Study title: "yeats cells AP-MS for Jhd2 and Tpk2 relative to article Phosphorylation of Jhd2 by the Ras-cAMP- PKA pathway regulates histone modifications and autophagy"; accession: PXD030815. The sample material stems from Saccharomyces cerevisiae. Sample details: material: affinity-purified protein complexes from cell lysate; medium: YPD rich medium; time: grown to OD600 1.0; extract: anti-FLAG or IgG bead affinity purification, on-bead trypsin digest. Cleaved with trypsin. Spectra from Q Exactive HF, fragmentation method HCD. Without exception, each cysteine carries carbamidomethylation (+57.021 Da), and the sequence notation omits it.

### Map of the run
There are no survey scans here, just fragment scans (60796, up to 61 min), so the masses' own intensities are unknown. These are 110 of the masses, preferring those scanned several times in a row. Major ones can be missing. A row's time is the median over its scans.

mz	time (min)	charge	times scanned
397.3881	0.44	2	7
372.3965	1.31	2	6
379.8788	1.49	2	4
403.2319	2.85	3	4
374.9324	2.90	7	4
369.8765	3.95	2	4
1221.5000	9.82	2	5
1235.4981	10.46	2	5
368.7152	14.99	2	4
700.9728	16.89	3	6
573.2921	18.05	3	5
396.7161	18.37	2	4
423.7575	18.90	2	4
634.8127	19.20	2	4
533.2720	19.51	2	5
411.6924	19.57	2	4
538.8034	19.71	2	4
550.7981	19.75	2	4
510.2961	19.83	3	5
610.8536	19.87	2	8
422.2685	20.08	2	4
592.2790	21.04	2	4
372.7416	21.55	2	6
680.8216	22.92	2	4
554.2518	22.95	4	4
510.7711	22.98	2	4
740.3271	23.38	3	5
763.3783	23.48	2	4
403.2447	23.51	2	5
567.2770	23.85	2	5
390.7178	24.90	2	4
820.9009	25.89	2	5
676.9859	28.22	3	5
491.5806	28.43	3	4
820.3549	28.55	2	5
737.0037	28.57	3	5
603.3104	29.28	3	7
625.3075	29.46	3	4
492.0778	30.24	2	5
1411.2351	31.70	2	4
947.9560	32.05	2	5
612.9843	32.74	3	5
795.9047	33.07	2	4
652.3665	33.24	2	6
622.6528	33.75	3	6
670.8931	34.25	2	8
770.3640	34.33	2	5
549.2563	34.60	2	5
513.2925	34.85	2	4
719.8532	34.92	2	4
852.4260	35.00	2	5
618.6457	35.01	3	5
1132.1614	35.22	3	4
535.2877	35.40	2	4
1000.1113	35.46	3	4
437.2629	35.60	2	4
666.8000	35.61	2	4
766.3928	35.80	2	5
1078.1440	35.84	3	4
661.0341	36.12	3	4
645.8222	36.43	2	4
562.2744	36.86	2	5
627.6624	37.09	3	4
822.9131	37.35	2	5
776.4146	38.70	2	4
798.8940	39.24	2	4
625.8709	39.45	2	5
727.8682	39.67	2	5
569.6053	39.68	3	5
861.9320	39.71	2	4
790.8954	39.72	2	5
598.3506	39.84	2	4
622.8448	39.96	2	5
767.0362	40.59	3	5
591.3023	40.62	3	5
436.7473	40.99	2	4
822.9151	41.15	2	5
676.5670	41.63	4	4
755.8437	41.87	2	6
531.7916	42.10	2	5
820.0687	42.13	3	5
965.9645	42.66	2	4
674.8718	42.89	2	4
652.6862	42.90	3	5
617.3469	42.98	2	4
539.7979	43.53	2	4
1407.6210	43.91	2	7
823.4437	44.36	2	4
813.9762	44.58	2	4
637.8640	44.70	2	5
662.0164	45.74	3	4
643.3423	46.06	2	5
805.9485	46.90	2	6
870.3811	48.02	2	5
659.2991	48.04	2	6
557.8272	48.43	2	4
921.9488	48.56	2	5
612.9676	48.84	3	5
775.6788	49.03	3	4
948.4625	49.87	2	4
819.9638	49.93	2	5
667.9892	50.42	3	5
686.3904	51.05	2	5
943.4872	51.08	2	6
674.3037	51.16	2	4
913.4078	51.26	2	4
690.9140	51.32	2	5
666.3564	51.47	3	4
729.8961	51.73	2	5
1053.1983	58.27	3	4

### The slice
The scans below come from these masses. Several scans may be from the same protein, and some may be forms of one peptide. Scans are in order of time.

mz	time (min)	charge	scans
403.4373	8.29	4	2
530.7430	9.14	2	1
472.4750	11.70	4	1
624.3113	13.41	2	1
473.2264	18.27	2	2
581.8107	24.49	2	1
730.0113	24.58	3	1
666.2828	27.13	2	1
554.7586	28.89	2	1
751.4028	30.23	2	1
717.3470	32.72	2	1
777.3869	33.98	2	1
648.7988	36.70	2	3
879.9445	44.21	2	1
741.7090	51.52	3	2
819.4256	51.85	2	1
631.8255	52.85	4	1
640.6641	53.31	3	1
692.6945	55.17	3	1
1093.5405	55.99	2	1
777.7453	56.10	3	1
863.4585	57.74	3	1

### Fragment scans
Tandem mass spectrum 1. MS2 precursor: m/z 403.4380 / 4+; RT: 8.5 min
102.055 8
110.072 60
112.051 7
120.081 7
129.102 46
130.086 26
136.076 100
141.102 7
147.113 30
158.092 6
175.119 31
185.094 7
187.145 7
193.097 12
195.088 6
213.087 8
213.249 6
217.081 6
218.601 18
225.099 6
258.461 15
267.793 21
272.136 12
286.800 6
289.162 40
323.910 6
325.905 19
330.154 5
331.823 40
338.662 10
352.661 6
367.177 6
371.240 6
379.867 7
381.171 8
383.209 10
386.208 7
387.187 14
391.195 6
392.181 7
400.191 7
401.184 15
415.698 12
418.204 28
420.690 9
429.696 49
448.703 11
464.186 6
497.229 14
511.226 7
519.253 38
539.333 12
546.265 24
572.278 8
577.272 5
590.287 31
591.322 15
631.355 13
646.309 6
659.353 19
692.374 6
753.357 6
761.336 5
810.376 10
Proposed peptide: PDGGHLSHGYATENR [99%]
Protein: Serine hydroxymethyltransferase, cytosolic (SHM2, P37291)
Annotated peaks:
102.06 imm(E)
110.07 imm(H)
136.08 imm(Y)
158.09 y1-NH3
175.12 y1
185.09 a2
195.09 internal GH
213.09 b2
225.10 internal SH
267.79 b8(3+)
272.14 y2-NH3
286.80 b9(3+)
289.16 y2
392.18 b8-H2O(2+)
400.19 y3-H2O
401.18 b8(2+)
418.20 y3
420.69 b9-H2O(2+)
429.70 b9(2+)
464.19 b5
511.23 b10(2+)
519.25 y4
572.28 y5-H2O
577.27 b6
590.29 y5
753.36 y6
810.38 y7

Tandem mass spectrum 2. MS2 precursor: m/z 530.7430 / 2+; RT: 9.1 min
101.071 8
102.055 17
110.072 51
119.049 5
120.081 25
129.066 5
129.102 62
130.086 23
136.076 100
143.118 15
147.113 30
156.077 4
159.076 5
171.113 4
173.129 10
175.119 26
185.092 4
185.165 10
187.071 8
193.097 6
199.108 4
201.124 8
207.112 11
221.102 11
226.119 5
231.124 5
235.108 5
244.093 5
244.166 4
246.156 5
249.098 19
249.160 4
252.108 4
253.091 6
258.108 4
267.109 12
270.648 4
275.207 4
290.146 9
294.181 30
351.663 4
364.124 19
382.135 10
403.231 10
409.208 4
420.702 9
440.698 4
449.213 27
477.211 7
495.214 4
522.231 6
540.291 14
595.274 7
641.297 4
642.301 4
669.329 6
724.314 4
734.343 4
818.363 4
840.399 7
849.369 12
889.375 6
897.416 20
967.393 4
Proposed peptide: YGGNEHIDR [99%]
Protein: Serine hydroxymethyltransferase, cytosolic (SHM2, P37291)
Annotated peaks:
102.06 imm(E)
110.07 imm(H)
136.08 imm(Y)
175.12 y1
193.10 a2
270.65 y4(2+)
290.15 y2
403.23 y3
420.70 y7(2+)
440.70 y8-NH3(2+)
449.21 y8(2+)
522.23 prec-NH3(2+)
540.29 y4
669.33 y5
840.40 y7
897.42 y8

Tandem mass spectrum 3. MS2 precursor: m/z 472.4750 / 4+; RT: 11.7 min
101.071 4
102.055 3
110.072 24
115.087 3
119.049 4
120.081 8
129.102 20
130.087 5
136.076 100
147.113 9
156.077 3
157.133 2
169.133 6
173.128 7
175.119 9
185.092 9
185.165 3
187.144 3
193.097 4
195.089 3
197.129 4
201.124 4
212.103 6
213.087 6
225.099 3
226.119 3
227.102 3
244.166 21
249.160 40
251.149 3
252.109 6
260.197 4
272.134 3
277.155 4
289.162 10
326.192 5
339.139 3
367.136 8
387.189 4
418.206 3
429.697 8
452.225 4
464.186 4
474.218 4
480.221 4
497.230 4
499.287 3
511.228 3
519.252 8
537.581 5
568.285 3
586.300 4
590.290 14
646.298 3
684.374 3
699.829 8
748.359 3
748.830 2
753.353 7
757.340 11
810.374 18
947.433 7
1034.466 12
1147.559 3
Compared with scan 1, this peptide measures about 276.15 Da heavier. The peaks in common include that scan's y1, y2, y3, y4, y5, y6 and y7.
Proposed peptide: YLPDGGHLSHGYATENR [99%]
Protein: Serine hydroxymethyltransferase, cytosolic (SHM2, P37291)
Annotated peaks:
102.06 imm(E)
110.07 imm(H)
136.08 imm(Y)
173.13 internal LS-CO
175.12 y1
185.09 internal PD-CO
195.09 internal GH
201.12 internal LS
213.09 internal PD
225.10 internal SH
249.16 a2
251.15 internal HL
252.11 internal GGH
272.13 y2-NH3
277.16 b2
289.16 y2
367.14 internal DGGH
418.21 y3
464.19 internal PDGGH
474.22 y8(2+)
519.25 y4
537.58 y15(3+)
590.29 y5
699.83 y13(2+)
748.83 y14-NH3(2+)
753.35 y6
757.34 y14(2+)
810.37 y7
947.43 y8
1034.47 y9
1147.56 y10

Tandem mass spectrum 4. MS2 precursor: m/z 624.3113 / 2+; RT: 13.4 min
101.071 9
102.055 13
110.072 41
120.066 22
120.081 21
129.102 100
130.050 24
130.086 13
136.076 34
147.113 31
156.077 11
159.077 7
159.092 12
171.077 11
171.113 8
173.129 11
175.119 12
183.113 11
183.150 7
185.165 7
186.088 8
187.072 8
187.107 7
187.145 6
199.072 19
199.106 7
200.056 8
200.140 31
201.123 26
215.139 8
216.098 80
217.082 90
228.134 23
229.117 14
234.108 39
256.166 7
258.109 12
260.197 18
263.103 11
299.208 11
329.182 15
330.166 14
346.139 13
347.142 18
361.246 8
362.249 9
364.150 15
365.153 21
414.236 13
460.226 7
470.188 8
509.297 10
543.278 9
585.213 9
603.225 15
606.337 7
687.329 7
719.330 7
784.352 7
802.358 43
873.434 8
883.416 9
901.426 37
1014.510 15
Proposed peptide: AKVDEGSDVLNT [99%]
Protein: Serine hydroxymethyltransferase, cytosolic (SHM2, P37291)
Annotated peaks:
102.06 y1-H2O
120.07 y1
159.08 internal EG-CO
183.11 b2-NH3
187.07 internal EG
200.14 b2
216.10 y2-H2O
217.08 y2-NH3
228.13 internal LN
234.11 y2
299.21 b3
329.18 y3-H2O
330.17 y3-NH3
414.24 b4
543.28 b5
687.33 b7
784.35 b8-H2O
802.36 b8
873.43 a9
883.42 b9-H2O
901.43 b9
1014.51 b10

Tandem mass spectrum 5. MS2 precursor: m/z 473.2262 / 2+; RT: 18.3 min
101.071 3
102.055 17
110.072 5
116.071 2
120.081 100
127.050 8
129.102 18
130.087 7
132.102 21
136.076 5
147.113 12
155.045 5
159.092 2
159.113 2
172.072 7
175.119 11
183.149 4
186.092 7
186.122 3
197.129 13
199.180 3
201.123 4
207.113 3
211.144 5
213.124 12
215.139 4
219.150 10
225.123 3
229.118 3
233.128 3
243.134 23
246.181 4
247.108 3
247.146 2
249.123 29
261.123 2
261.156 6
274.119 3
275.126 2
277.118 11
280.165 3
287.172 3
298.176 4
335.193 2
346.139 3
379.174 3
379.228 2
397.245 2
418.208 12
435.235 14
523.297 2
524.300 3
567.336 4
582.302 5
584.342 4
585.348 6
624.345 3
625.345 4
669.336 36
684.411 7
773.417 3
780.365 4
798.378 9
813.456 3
Proposed peptide: FESFPYR [99%]
Protein: Serine hydroxymethyltransferase, cytosolic (SHM2, P37291)
Annotated peaks:
102.06 imm(E)
120.08 imm(F)
136.08 imm(Y)
175.12 y1
233.13 internal PY-CO
249.12 a2
261.12 internal PY
277.12 b2
346.14 b3-H2O
418.21 y3-NH3
435.24 y3
582.30 y4
669.34 y5
780.37 y6-H2O
798.38 y6

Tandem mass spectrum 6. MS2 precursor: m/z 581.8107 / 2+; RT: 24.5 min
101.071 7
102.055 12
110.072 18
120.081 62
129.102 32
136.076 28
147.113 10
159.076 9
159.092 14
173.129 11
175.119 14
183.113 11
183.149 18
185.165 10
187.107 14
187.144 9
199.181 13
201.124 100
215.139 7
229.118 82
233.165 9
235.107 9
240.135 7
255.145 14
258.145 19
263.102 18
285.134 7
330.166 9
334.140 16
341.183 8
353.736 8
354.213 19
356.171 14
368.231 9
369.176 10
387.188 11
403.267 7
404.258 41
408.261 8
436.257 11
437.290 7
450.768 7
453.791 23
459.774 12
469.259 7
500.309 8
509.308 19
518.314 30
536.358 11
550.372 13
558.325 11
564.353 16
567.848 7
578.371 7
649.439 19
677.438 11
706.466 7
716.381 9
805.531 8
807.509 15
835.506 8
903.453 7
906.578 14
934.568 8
Proposed peptide: FDALGTPLSNK [75%]
Protein: Serine hydroxymethyltransferase, cytosolic (SHM2, P37291), if the peptide is right
Annotated peaks:
120.08 imm(F)
129.10 y1-H2O
147.11 y1
235.11 a2
263.10 b2
334.14 b3
558.33 y5

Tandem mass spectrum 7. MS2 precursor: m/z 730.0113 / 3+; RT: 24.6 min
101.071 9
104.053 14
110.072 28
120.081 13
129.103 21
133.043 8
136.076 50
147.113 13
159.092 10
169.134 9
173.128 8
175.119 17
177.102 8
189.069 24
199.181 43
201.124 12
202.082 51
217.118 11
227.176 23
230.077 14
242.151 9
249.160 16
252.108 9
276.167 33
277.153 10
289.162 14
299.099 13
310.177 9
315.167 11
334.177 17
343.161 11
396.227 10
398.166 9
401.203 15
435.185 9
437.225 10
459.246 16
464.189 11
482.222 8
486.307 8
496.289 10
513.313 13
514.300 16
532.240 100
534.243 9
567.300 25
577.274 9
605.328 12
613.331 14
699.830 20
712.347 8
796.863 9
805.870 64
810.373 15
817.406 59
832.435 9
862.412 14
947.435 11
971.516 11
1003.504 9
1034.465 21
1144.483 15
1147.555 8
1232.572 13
Compared with scan 3, the neutral mass is about 301.14 Da heavier. The peaks in common include that scan's y1, y2, y7, y8, y9, y10 and y13(2+).
Proposed peptide: MGLYLPDGGHLSHGYATENR [99%]
Protein: Serine hydroxymethyltransferase, cytosolic (SHM2, P37291)
Annotated peaks:
104.05 imm(M)
110.07 imm(H)
136.08 imm(Y)
175.12 y1
189.07 b2
230.08 internal DGG
252.11 internal GGH
289.16 y2
334.18 internal GLY
464.19 internal PDGGH
577.27 internal PDGGHL
699.83 y13(2+)
796.86 y15-H2O(2+)
805.87 y15(2+)
810.37 y7
862.41 y16(2+)
947.44 y8
1034.47 y9
1147.56 y10

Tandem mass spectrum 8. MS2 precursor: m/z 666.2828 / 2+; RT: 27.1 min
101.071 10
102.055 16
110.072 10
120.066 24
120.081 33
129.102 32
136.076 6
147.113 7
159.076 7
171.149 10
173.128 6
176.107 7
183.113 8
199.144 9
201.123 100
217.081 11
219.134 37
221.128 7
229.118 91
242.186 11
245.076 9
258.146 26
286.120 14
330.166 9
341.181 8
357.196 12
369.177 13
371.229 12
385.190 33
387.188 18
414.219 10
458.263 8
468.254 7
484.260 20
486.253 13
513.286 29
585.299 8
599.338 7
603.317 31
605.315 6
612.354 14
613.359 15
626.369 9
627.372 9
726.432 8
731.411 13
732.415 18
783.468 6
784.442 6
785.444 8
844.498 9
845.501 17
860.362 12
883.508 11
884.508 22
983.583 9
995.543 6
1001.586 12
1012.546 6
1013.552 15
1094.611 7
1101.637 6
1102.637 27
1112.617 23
Proposed peptide: DEQVCDFGSFK [90%]
Protein: E3 ubiquitin-protein ligase HEL2 (HEL2, Q05580)
Annotated peaks:
101.07 imm(Q)
102.06 imm(E)
120.08 imm(F)
129.10 y1-H2O
147.11 y1
217.08 a2
245.08 b2
585.30 y5
860.36 y7

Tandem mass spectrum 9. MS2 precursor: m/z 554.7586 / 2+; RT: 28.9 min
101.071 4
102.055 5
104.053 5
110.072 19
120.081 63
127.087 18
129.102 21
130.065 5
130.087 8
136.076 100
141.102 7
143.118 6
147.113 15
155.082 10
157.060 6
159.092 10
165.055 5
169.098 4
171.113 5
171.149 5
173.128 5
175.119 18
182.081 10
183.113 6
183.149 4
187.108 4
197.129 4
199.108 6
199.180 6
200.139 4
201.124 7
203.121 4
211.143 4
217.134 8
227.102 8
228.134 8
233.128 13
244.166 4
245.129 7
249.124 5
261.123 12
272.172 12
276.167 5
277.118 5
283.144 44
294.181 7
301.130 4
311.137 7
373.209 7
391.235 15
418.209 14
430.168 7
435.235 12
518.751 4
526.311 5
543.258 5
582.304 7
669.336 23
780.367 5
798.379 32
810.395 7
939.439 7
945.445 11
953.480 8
Compared with scan 5, this peptide measures about 163.06 Da heavier. Recurring here: that scan's y1, y3, y4, y5 and y6.
Proposed peptide: YFESFPYR [99%]
Protein: Serine hydroxymethyltransferase, cytosolic (SHM2, P37291)
Annotated peaks:
102.06 imm(E)
120.08 imm(F)
136.08 imm(Y)
175.12 y1
217.13 internal FP-CO
233.13 internal PY-CO
245.13 internal FP
249.12 internal FE-CO
261.12 internal PY
277.12 internal FE
283.14 a2
311.14 b2
418.21 y3-NH3
435.24 y3
582.30 y4
669.34 y5
780.37 y6-H2O
798.38 y6
945.45 y7

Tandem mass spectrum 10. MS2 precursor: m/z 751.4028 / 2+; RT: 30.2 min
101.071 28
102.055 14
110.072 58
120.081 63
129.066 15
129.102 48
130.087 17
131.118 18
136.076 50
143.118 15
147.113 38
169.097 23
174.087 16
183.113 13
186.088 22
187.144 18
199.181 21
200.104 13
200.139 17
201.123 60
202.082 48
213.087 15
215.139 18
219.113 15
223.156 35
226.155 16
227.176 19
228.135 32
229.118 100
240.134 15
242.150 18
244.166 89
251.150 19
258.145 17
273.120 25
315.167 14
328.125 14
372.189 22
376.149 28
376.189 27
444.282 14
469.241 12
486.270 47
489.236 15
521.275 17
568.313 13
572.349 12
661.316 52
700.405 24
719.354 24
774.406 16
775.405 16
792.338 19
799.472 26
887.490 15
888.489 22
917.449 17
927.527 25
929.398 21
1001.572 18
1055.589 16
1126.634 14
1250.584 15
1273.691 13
Proposed peptide: VEFAQQVQQSLPK [99%]
Protein: Serine hydroxymethyltransferase, cytosolic (SHM2, P37291)
Annotated peaks:
101.07 imm(Q)
102.06 imm(E)
120.08 imm(F)
129.10 y1-H2O
130.09 y1-NH3
147.11 y1
201.12 a2
226.16 y2-H2O
229.12 b2
244.17 y2
376.19 b3
444.28 y4
572.35 y5
700.41 y6
799.47 y7
927.53 y8
1055.59 y9
1126.63 y10
1273.69 y11

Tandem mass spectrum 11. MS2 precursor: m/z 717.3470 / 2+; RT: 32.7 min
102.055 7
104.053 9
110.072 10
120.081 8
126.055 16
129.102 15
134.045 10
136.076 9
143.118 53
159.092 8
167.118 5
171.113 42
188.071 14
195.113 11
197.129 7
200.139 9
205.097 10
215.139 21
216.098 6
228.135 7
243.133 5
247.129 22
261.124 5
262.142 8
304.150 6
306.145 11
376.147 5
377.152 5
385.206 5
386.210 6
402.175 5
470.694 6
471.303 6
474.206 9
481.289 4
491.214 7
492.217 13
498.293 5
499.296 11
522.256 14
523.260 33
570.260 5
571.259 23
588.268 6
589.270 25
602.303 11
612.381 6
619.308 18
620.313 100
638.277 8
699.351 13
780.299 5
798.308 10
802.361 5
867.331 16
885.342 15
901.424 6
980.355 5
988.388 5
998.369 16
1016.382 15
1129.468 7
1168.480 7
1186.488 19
Relative to scan 4, the neutral mass is about 186.07 Da heavier. Recurring here: scan 4's b2, b8 and b9. Shifted by that mass: scan 4's y1 to 306.15 (y2 here).
Proposed peptide: AKVDEGSDVLNTW [80%]
Protein: Serine hydroxymethyltransferase, cytosolic (SHM2, P37291), if the peptide is right
Annotated peaks:
102.06 imm(E)
159.09 imm(W)
200.14 b2
205.10 y1
306.15 y2
402.18 y3-H2O
802.36 b8
901.42 b9

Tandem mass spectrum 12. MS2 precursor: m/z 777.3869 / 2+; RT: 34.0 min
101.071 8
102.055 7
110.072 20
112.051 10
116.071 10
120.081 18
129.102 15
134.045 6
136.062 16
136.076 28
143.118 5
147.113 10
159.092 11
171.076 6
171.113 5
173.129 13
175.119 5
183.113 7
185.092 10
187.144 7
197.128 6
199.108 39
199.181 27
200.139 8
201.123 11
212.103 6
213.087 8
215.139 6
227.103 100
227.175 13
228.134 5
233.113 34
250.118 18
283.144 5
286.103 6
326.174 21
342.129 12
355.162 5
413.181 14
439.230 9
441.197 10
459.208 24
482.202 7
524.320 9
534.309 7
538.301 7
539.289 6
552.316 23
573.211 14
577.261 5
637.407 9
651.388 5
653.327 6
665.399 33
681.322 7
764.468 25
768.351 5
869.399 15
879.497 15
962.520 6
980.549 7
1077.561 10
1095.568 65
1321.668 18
Proposed peptide: LITSHLVDTDPEVD [99%]
Protein: Serine hydroxymethyltransferase, cytosolic (SHM2, P37291)
Annotated peaks:
102.06 imm(E)
110.07 imm(H)
134.05 y1
199.18 a2
227.18 b2
233.11 y2
326.17 internal PEV
342.13 internal DPE
439.23 internal ITSH
441.20 y4-H2O
459.21 y4
524.32 a5
534.31 b5-H2O
539.29 b10-H2O(2+)
552.32 b5
637.41 a6
665.40 b6
764.47 b7
879.50 b8
980.55 b9
1077.56 b10-H2O
1095.57 b10
1321.67 b12

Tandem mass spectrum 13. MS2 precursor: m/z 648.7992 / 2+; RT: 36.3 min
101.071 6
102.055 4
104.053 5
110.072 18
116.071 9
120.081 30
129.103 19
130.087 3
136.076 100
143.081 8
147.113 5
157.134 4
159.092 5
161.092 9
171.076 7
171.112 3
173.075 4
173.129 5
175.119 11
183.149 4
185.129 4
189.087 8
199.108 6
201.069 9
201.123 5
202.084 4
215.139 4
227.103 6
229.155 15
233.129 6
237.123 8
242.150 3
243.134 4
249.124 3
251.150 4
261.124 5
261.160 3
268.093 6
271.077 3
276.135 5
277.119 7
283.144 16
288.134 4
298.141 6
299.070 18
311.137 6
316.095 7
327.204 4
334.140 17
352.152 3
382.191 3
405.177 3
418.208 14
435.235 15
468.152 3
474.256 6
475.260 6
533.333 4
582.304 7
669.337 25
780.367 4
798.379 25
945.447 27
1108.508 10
Relative to scan 9, this peptide measures about 188.08 Da heavier. Recurring here: that scan's y1, y3, y4, y5, y6 and y7.
Proposed peptide: STYFESFPYR [99%]
Protein: Serine hydroxymethyltransferase, cytosolic (SHM2, P37291)
Annotated peaks:
102.06 imm(E)
120.08 imm(F)
136.08 imm(Y)
161.09 a2
171.08 b2-H2O
175.12 y1
189.09 b2
233.13 internal PY-CO
249.12 internal FE-CO
261.12 internal PY
277.12 internal FE
283.14 internal YF-CO
311.14 internal YF
334.14 b3-H2O
352.15 b3
418.21 y3-NH3
435.24 y3
582.30 y4
669.34 y5
780.37 y6-H2O
798.38 y6
945.45 y7
1108.51 y8

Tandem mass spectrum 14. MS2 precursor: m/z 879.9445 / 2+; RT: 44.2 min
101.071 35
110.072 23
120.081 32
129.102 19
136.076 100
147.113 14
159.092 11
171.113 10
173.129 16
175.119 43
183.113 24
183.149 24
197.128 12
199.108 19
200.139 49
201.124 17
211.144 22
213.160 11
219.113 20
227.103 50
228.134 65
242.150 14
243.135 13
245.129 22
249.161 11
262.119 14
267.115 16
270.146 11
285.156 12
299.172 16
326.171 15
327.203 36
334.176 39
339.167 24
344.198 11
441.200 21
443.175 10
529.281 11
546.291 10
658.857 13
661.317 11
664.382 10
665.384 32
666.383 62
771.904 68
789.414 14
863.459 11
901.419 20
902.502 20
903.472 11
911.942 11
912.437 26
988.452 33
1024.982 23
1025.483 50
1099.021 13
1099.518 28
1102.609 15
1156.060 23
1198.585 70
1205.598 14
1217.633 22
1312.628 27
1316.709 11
Proposed peptide: TDPEVDSIIKDEIER [99%]
Protein: Serine hydroxymethyltransferase, cytosolic (SHM2, P37291)
Annotated peaks:
175.12 y1
443.18 b4
546.29 y4
658.86 y11(2+)
661.32 y5
771.90 y13(2+)
789.41 y6
902.50 y7
1102.61 y9
1217.63 y10
1316.71 y11

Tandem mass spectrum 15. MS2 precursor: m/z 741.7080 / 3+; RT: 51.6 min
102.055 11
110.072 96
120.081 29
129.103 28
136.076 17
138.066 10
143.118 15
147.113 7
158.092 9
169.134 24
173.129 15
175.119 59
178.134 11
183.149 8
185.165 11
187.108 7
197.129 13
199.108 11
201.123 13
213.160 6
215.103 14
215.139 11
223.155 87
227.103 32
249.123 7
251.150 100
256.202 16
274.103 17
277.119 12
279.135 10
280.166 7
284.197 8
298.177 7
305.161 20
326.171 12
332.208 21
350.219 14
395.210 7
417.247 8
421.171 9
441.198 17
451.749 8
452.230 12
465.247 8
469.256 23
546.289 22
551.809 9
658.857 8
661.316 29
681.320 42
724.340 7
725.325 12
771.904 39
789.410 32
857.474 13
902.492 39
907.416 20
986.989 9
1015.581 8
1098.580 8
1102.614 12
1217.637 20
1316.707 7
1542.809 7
Against scan 14, this peptide measures about 464.23 Da heavier. The peaks in common include that scan's y5, y6, y7, y9, y10, y11, y11(2+) and y13(2+). Shifted by that mass: scan 14's b4 to 907.42 (b8 here).
Proposed peptide: HLVDTDPEVDSIIKDEIER [99%]
Protein: Serine hydroxymethyltransferase, cytosolic (SHM2, P37291)
Annotated peaks:
102.06 imm(E)
110.07 imm(H)
158.09 y1-NH3
173.13 internal SI-CO
175.12 y1
185.17 internal LV-CO
187.11 internal VD-CO
199.11 internal PE-CO
201.12 internal SI
213.16 internal LV
215.10 internal VD
223.16 a2
227.10 internal PE
251.15 b2
326.17 internal PEV
332.21 b3-H2O
350.22 b3
395.21 y6(2+)
417.25 y3
441.20 internal DPEV
451.75 y7(2+)
465.25 b4
546.29 y4
551.81 y9(2+)
658.86 y11(2+)
661.32 y5
681.32 b6
771.90 y13(2+)
789.41 y6
902.49 y7
907.42 b8
986.99 y17(2+)
1015.58 y8
1102.61 y9
1217.64 y10
1316.71 y11
1542.81 y13

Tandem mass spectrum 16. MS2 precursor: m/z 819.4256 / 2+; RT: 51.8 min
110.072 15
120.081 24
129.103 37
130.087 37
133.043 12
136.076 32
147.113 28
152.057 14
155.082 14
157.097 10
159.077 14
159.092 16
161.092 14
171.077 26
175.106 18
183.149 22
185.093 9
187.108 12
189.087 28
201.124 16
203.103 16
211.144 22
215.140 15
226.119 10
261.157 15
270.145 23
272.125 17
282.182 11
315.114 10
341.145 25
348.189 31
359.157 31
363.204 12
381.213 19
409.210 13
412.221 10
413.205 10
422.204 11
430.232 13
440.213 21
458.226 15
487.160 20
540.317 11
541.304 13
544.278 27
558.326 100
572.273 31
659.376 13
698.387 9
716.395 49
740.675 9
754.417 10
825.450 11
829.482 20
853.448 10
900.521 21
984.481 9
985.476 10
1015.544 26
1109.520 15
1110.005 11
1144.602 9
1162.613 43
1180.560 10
Proposed peptide: TSTSVFDALGTPLSNK [99%]
Protein: Serine hydroxymethyltransferase, cytosolic (SHM2, P37291)
Annotated peaks:
120.08 imm(F)
129.10 y1-H2O
130.09 y1-NH3
147.11 y1
159.08 internal GT
161.09 a2
171.08 b2-H2O
183.15 internal PL-CO
187.11 internal SV
189.09 b2
201.12 internal LS
211.14 internal PL
261.16 y2
272.13 b3-H2O
348.19 y3
359.16 b4-H2O
412.22 internal PLSN
458.23 b5-H2O
540.32 y5-H2O
541.30 y5-NH3
558.33 y5
659.38 y6
698.39 y7-H2O
716.40 y7
829.48 y8
900.52 y9
1015.54 y10
1144.60 y11-H2O
1162.61 y11

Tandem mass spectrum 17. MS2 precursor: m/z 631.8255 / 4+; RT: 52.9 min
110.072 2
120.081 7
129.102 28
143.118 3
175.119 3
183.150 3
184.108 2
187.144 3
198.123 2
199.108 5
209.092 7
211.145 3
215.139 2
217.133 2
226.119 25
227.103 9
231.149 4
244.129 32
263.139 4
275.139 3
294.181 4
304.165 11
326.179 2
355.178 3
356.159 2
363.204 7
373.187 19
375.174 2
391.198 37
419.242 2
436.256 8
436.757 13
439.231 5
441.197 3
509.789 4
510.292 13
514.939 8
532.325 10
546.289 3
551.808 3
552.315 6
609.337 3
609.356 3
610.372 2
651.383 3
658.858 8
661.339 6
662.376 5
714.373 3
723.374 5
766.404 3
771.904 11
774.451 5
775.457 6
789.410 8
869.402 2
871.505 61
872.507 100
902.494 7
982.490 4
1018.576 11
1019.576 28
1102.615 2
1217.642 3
Relative to scan 15, the neutral mass is about 301.17 Da heavier. Shared peaks include scan 15's y4, y6, y7, y9, y9(2+), y10, y11(2+) and y13(2+). Shifted by that mass: scan 15's b2 to 552.32 (b5 here), b3 to 651.38 (b6 here), b4 to 766.40 (b7 here), b6 to 982.49 (b9 here).
Proposed peptide: ITSHLVDTDPEVDSIIKDEIER [99%]
Protein: Serine hydroxymethyltransferase, cytosolic (SHM2, P37291)
Annotated peaks:
110.07 imm(H)
175.12 y1
187.14 a2
215.14 b2
304.17 y2
439.23 b4
514.94 y13(3+)
546.29 y4
551.81 y9(2+)
552.32 b5
651.38 b6
658.86 y11(2+)
714.37 y12-H2O(2+)
723.37 y12(2+)
766.40 b7
771.90 y13(2+)
789.41 y6
902.49 y7
982.49 b9
1102.62 y9
1217.64 y10

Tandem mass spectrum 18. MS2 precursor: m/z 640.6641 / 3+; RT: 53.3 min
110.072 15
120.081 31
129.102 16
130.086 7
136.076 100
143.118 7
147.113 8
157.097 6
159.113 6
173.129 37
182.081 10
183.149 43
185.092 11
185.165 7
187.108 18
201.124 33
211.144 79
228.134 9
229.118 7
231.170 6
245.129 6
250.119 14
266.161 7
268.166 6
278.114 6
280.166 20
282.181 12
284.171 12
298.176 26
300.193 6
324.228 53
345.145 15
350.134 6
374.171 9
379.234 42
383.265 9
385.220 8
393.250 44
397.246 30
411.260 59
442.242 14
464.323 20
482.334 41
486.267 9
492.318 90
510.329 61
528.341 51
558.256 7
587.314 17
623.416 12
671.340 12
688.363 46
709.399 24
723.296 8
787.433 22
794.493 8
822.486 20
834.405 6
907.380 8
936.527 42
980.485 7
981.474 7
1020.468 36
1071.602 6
Proposed peptide: IPSPFEYADIVTTTTHK [99%]
Protein: Serine hydroxymethyltransferase, cytosolic (SHM2, P37291)
Annotated peaks:
110.07 imm(H)
120.08 imm(F)
129.10 y1-H2O
130.09 y1-NH3
136.08 imm(Y)
147.11 y1
183.15 a2
211.14 b2
266.16 y2-H2O
280.17 b3-H2O
284.17 y2
298.18 b3
350.13 internal YAD
374.17 internal PFE
385.22 y3
486.27 y4
558.26 internal PSPFE
587.31 y5
671.34 b6
688.36 y6
723.30 internal PFEYAD
787.43 y7
834.41 b7
1020.47 b9

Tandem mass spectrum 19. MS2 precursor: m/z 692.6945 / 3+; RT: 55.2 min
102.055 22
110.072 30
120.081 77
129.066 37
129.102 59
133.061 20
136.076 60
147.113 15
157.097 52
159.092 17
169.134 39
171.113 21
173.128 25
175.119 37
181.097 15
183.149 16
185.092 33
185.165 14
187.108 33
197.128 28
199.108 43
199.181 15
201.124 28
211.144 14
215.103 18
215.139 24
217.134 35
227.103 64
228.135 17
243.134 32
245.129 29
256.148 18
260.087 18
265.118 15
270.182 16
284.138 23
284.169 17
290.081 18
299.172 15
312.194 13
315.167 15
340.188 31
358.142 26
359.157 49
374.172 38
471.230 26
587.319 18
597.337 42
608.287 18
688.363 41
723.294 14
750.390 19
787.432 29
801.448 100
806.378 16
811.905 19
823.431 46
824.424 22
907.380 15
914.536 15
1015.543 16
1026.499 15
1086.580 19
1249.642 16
Compared with scan 18, this peptide measures about 156.09 Da heavier. The peaks in common include scan 18's y1, y2, y5, y6 and y7.
Proposed peptide: GVIPSPFEYADIVTTTTHK [99%]
Protein: Serine hydroxymethyltransferase, cytosolic (SHM2, P37291)
Annotated peaks:
102.06 imm(E)
110.07 imm(H)
120.08 imm(F)
129.10 a2
136.08 imm(Y)
147.11 y1
157.10 b2
270.18 b3
284.17 y2
374.17 internal PFE
587.32 y5
688.36 y6
723.29 internal PFEYAD
787.43 y7
811.91 y14(2+)
1015.54 y9
1086.58 y10
1249.64 y11

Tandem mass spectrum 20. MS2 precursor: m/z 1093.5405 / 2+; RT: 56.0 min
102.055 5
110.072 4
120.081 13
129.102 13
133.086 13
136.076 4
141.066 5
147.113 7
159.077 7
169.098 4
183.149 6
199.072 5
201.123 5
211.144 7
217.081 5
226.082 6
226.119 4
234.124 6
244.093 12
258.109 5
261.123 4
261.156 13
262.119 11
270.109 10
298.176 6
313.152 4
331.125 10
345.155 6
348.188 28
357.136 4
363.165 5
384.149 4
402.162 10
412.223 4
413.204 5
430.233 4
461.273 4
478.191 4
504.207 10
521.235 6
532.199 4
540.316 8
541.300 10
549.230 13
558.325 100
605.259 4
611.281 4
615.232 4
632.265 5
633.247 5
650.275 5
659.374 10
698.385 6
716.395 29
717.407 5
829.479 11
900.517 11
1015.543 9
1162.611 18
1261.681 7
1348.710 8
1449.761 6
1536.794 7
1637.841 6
Against scan 16, the neutral mass is about 548.23 Da heavier. Recurring here: that scan's y3, y5, y6, y7, y8, y9, y10 and y11.
Proposed peptide: ASENFTSTSVFDALGTPLSNK [90%]
Protein: Serine hydroxymethyltransferase, cytosolic (SHM2, P37291)
Annotated peaks:
102.06 imm(E)
120.08 imm(F)
129.10 y1-H2O
141.07 b2-H2O
147.11 y1
159.08 b2
183.15 internal PL-CO
199.07 internal SE-H2O
201.12 internal LS
211.14 internal PL
217.08 internal SE
226.08 internal EN-H2O
234.12 internal NF-CO
244.09 internal EN
261.16 y2
262.12 internal NF
270.11 b3-H2O
298.18 internal PLS
331.13 internal SEN
345.16 internal NFT-H2O
348.19 y3
363.17 internal NFT
384.15 b4-H2O
402.16 b4
461.27 y4
478.19 internal SENF
521.24 a5
532.20 b5-NH3
540.32 y5-H2O
541.30 y5-NH3
549.23 b5
558.33 y5
632.27 b6-H2O
633.25 b6-NH3
650.28 b6
659.37 y6
698.39 y7-H2O
716.40 y7
829.48 y8
900.52 y9
1015.54 y10
1162.61 y11
1261.68 y12
1348.71 y13
1449.76 y14
1536.79 y15
1637.84 y16

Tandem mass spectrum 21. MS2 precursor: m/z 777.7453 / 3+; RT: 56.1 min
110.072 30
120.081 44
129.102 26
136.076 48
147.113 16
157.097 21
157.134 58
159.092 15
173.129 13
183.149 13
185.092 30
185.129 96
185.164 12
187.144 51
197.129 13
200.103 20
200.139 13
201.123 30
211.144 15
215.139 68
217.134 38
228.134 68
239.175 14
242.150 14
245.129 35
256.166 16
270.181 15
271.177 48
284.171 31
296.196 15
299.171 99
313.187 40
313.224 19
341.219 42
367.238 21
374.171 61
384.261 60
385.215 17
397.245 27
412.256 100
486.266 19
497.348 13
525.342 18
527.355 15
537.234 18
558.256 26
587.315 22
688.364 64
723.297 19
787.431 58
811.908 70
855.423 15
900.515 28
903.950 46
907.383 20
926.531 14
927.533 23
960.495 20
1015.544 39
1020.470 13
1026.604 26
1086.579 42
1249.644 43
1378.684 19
Compared with scan 19, the neutral mass is about 255.15 Da heavier. Shared peaks include that scan's y2, y5, y6, y7, y9, y10, y11 and y14(2+). Moved by the same mass: that scan's b2 to 412.26 (b5 here), b3 to 525.34 (b6 here).
Proposed peptide: IAAGVIPSPFEYADIVTTTTHK [99%]
Protein: Serine hydroxymethyltransferase, cytosolic (SHM2, P37291)
Annotated peaks:
110.07 imm(H)
120.08 imm(F)
129.10 y1-H2O
136.08 imm(Y)
147.11 y1
157.10 internal GV
157.13 a2
173.13 internal VT-CO
183.15 internal IP-CO
185.09 internal PS
185.13 b2
200.10 internal AAG
201.12 internal VT
211.14 internal IP
217.13 internal PF-CO
228.13 internal AGV
245.13 internal PF
256.17 b3
270.18 internal GVI
284.17 y2
299.17 internal AAGV
313.19 b4
341.22 internal AGVI
374.17 internal PFE
384.26 a5
385.22 y3
397.25 internal VIPS
412.26 b5
486.27 y4
497.35 a6
525.34 b6
537.23 internal PFEY
558.26 internal PSPFE
587.32 y5
688.36 y6
723.30 internal PFEYAD
787.43 y7
811.91 y14(2+)
855.42 y15(2+)
900.52 y8
903.95 y16(2+)
960.50 y17(2+)
1015.54 y9
1086.58 y10
1249.64 y11
1378.68 y12

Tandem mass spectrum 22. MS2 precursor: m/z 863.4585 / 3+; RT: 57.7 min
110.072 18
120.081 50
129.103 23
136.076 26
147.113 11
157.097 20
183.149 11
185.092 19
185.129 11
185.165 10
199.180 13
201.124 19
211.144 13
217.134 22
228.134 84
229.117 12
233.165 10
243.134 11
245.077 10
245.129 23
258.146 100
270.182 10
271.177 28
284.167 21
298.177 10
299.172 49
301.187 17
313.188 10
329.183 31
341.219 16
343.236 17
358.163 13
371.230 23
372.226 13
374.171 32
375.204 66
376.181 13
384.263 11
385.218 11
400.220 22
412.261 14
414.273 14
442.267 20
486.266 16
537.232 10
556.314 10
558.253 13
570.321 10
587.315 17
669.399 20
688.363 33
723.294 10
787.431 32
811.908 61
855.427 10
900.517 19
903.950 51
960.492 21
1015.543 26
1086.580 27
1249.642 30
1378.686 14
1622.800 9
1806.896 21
Compared with scan 21, the neutral mass is about 257.14 Da heavier. Shared peaks include that scan's y9, y10, y11, y12, y14(2+), y15(2+), y16(2+) and y17(2+). Moved by the same mass: that scan's b2 to 442.27 (b5 here), b4 to 570.32 (b7 here), b5 to 669.40 (b8 here).
Proposed peptide: SGLIAAGVIPSPFEYADIVTTTTHK [99%]
Protein: Serine hydroxymethyltransferase, cytosolic (SHM2, P37291)
Annotated peaks:
110.07 imm(H)
120.08 imm(F)
129.10 y1-H2O
136.08 imm(Y)
147.11 y1
157.10 internal GV
183.15 internal IP-CO
185.09 internal PS
185.13 internal IA
201.12 internal VT
211.14 internal IP
217.13 internal PF-CO
228.13 internal AGV
229.12 internal DI
245.13 internal PF
258.15 b3
270.18 internal GVI
298.18 internal IPS
299.17 internal AAGV
313.19 internal IAAG
341.22 internal AGVI
343.24 a4
371.23 b4
374.17 internal PFE
385.22 y3
414.27 a5
442.27 b5
486.27 y4
537.23 internal PFEY
558.25 internal PSPFE
570.32 b7
587.32 y5
669.40 b8
688.36 y6
723.29 internal PFEYAD
787.43 y7
811.91 y14(2+)
855.43 y15(2+)
900.52 y8
903.95 y16(2+)
960.49 y17(2+)
1015.54 y9
1086.58 y10
1249.64 y11
1378.69 y12
1622.80 y14
1806.90 y16

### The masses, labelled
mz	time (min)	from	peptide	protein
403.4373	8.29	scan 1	PDGGHLSHGYATENR	SHM2
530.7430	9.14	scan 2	YGGNEHIDR	SHM2
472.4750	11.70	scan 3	YLPDGGHLSHGYATENR	SHM2
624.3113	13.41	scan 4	AKVDEGSDVLNT	SHM2
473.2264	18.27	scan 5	FESFPYR	SHM2
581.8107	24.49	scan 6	FDALGTPLSNK (uncertain)	SHM2, if the peptide is right
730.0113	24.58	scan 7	MGLYLPDGGHLSHGYATENR	SHM2
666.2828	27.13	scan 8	DEQVCDFGSFK	HEL2
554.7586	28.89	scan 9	YFESFPYR	SHM2
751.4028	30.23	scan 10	VEFAQQVQQSLPK	SHM2
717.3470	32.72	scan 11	AKVDEGSDVLNTW (uncertain)	SHM2, if the peptide is right
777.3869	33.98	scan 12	LITSHLVDTDPEVD	SHM2
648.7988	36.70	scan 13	STYFESFPYR	SHM2
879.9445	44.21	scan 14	TDPEVDSIIKDEIER	SHM2
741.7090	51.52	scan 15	HLVDTDPEVDSIIKDEIER	SHM2
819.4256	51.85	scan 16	TSTSVFDALGTPLSNK	SHM2
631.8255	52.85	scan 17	ITSHLVDTDPEVDSIIKDEIER	SHM2
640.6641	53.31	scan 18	IPSPFEYADIVTTTTHK	SHM2
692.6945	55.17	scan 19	GVIPSPFEYADIVTTTTHK	SHM2
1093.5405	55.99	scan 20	ASENFTSTSVFDALGTPLSNK	SHM2
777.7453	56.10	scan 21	IAAGVIPSPFEYADIVTTTTHK	SHM2
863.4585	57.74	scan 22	SGLIAAGVIPSPFEYADIVTTTTHK	SHM2

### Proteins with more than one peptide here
- Scans 1, 2, 3, 4, 5, 7, 9, 10, 12, 13, 14, 15, 16, 17, 18, 19, 20, 21 and 22: 19 peptides of Serine hydroxymethyltransferase, cytosolic (SHM2, P37291). These scans cover residues 12-34, 43-63, 74-82, 130-149, 155-164, 224-248, 420-432 and 442-453 of its 469 residues. Scans 6 and 11 may belong here too.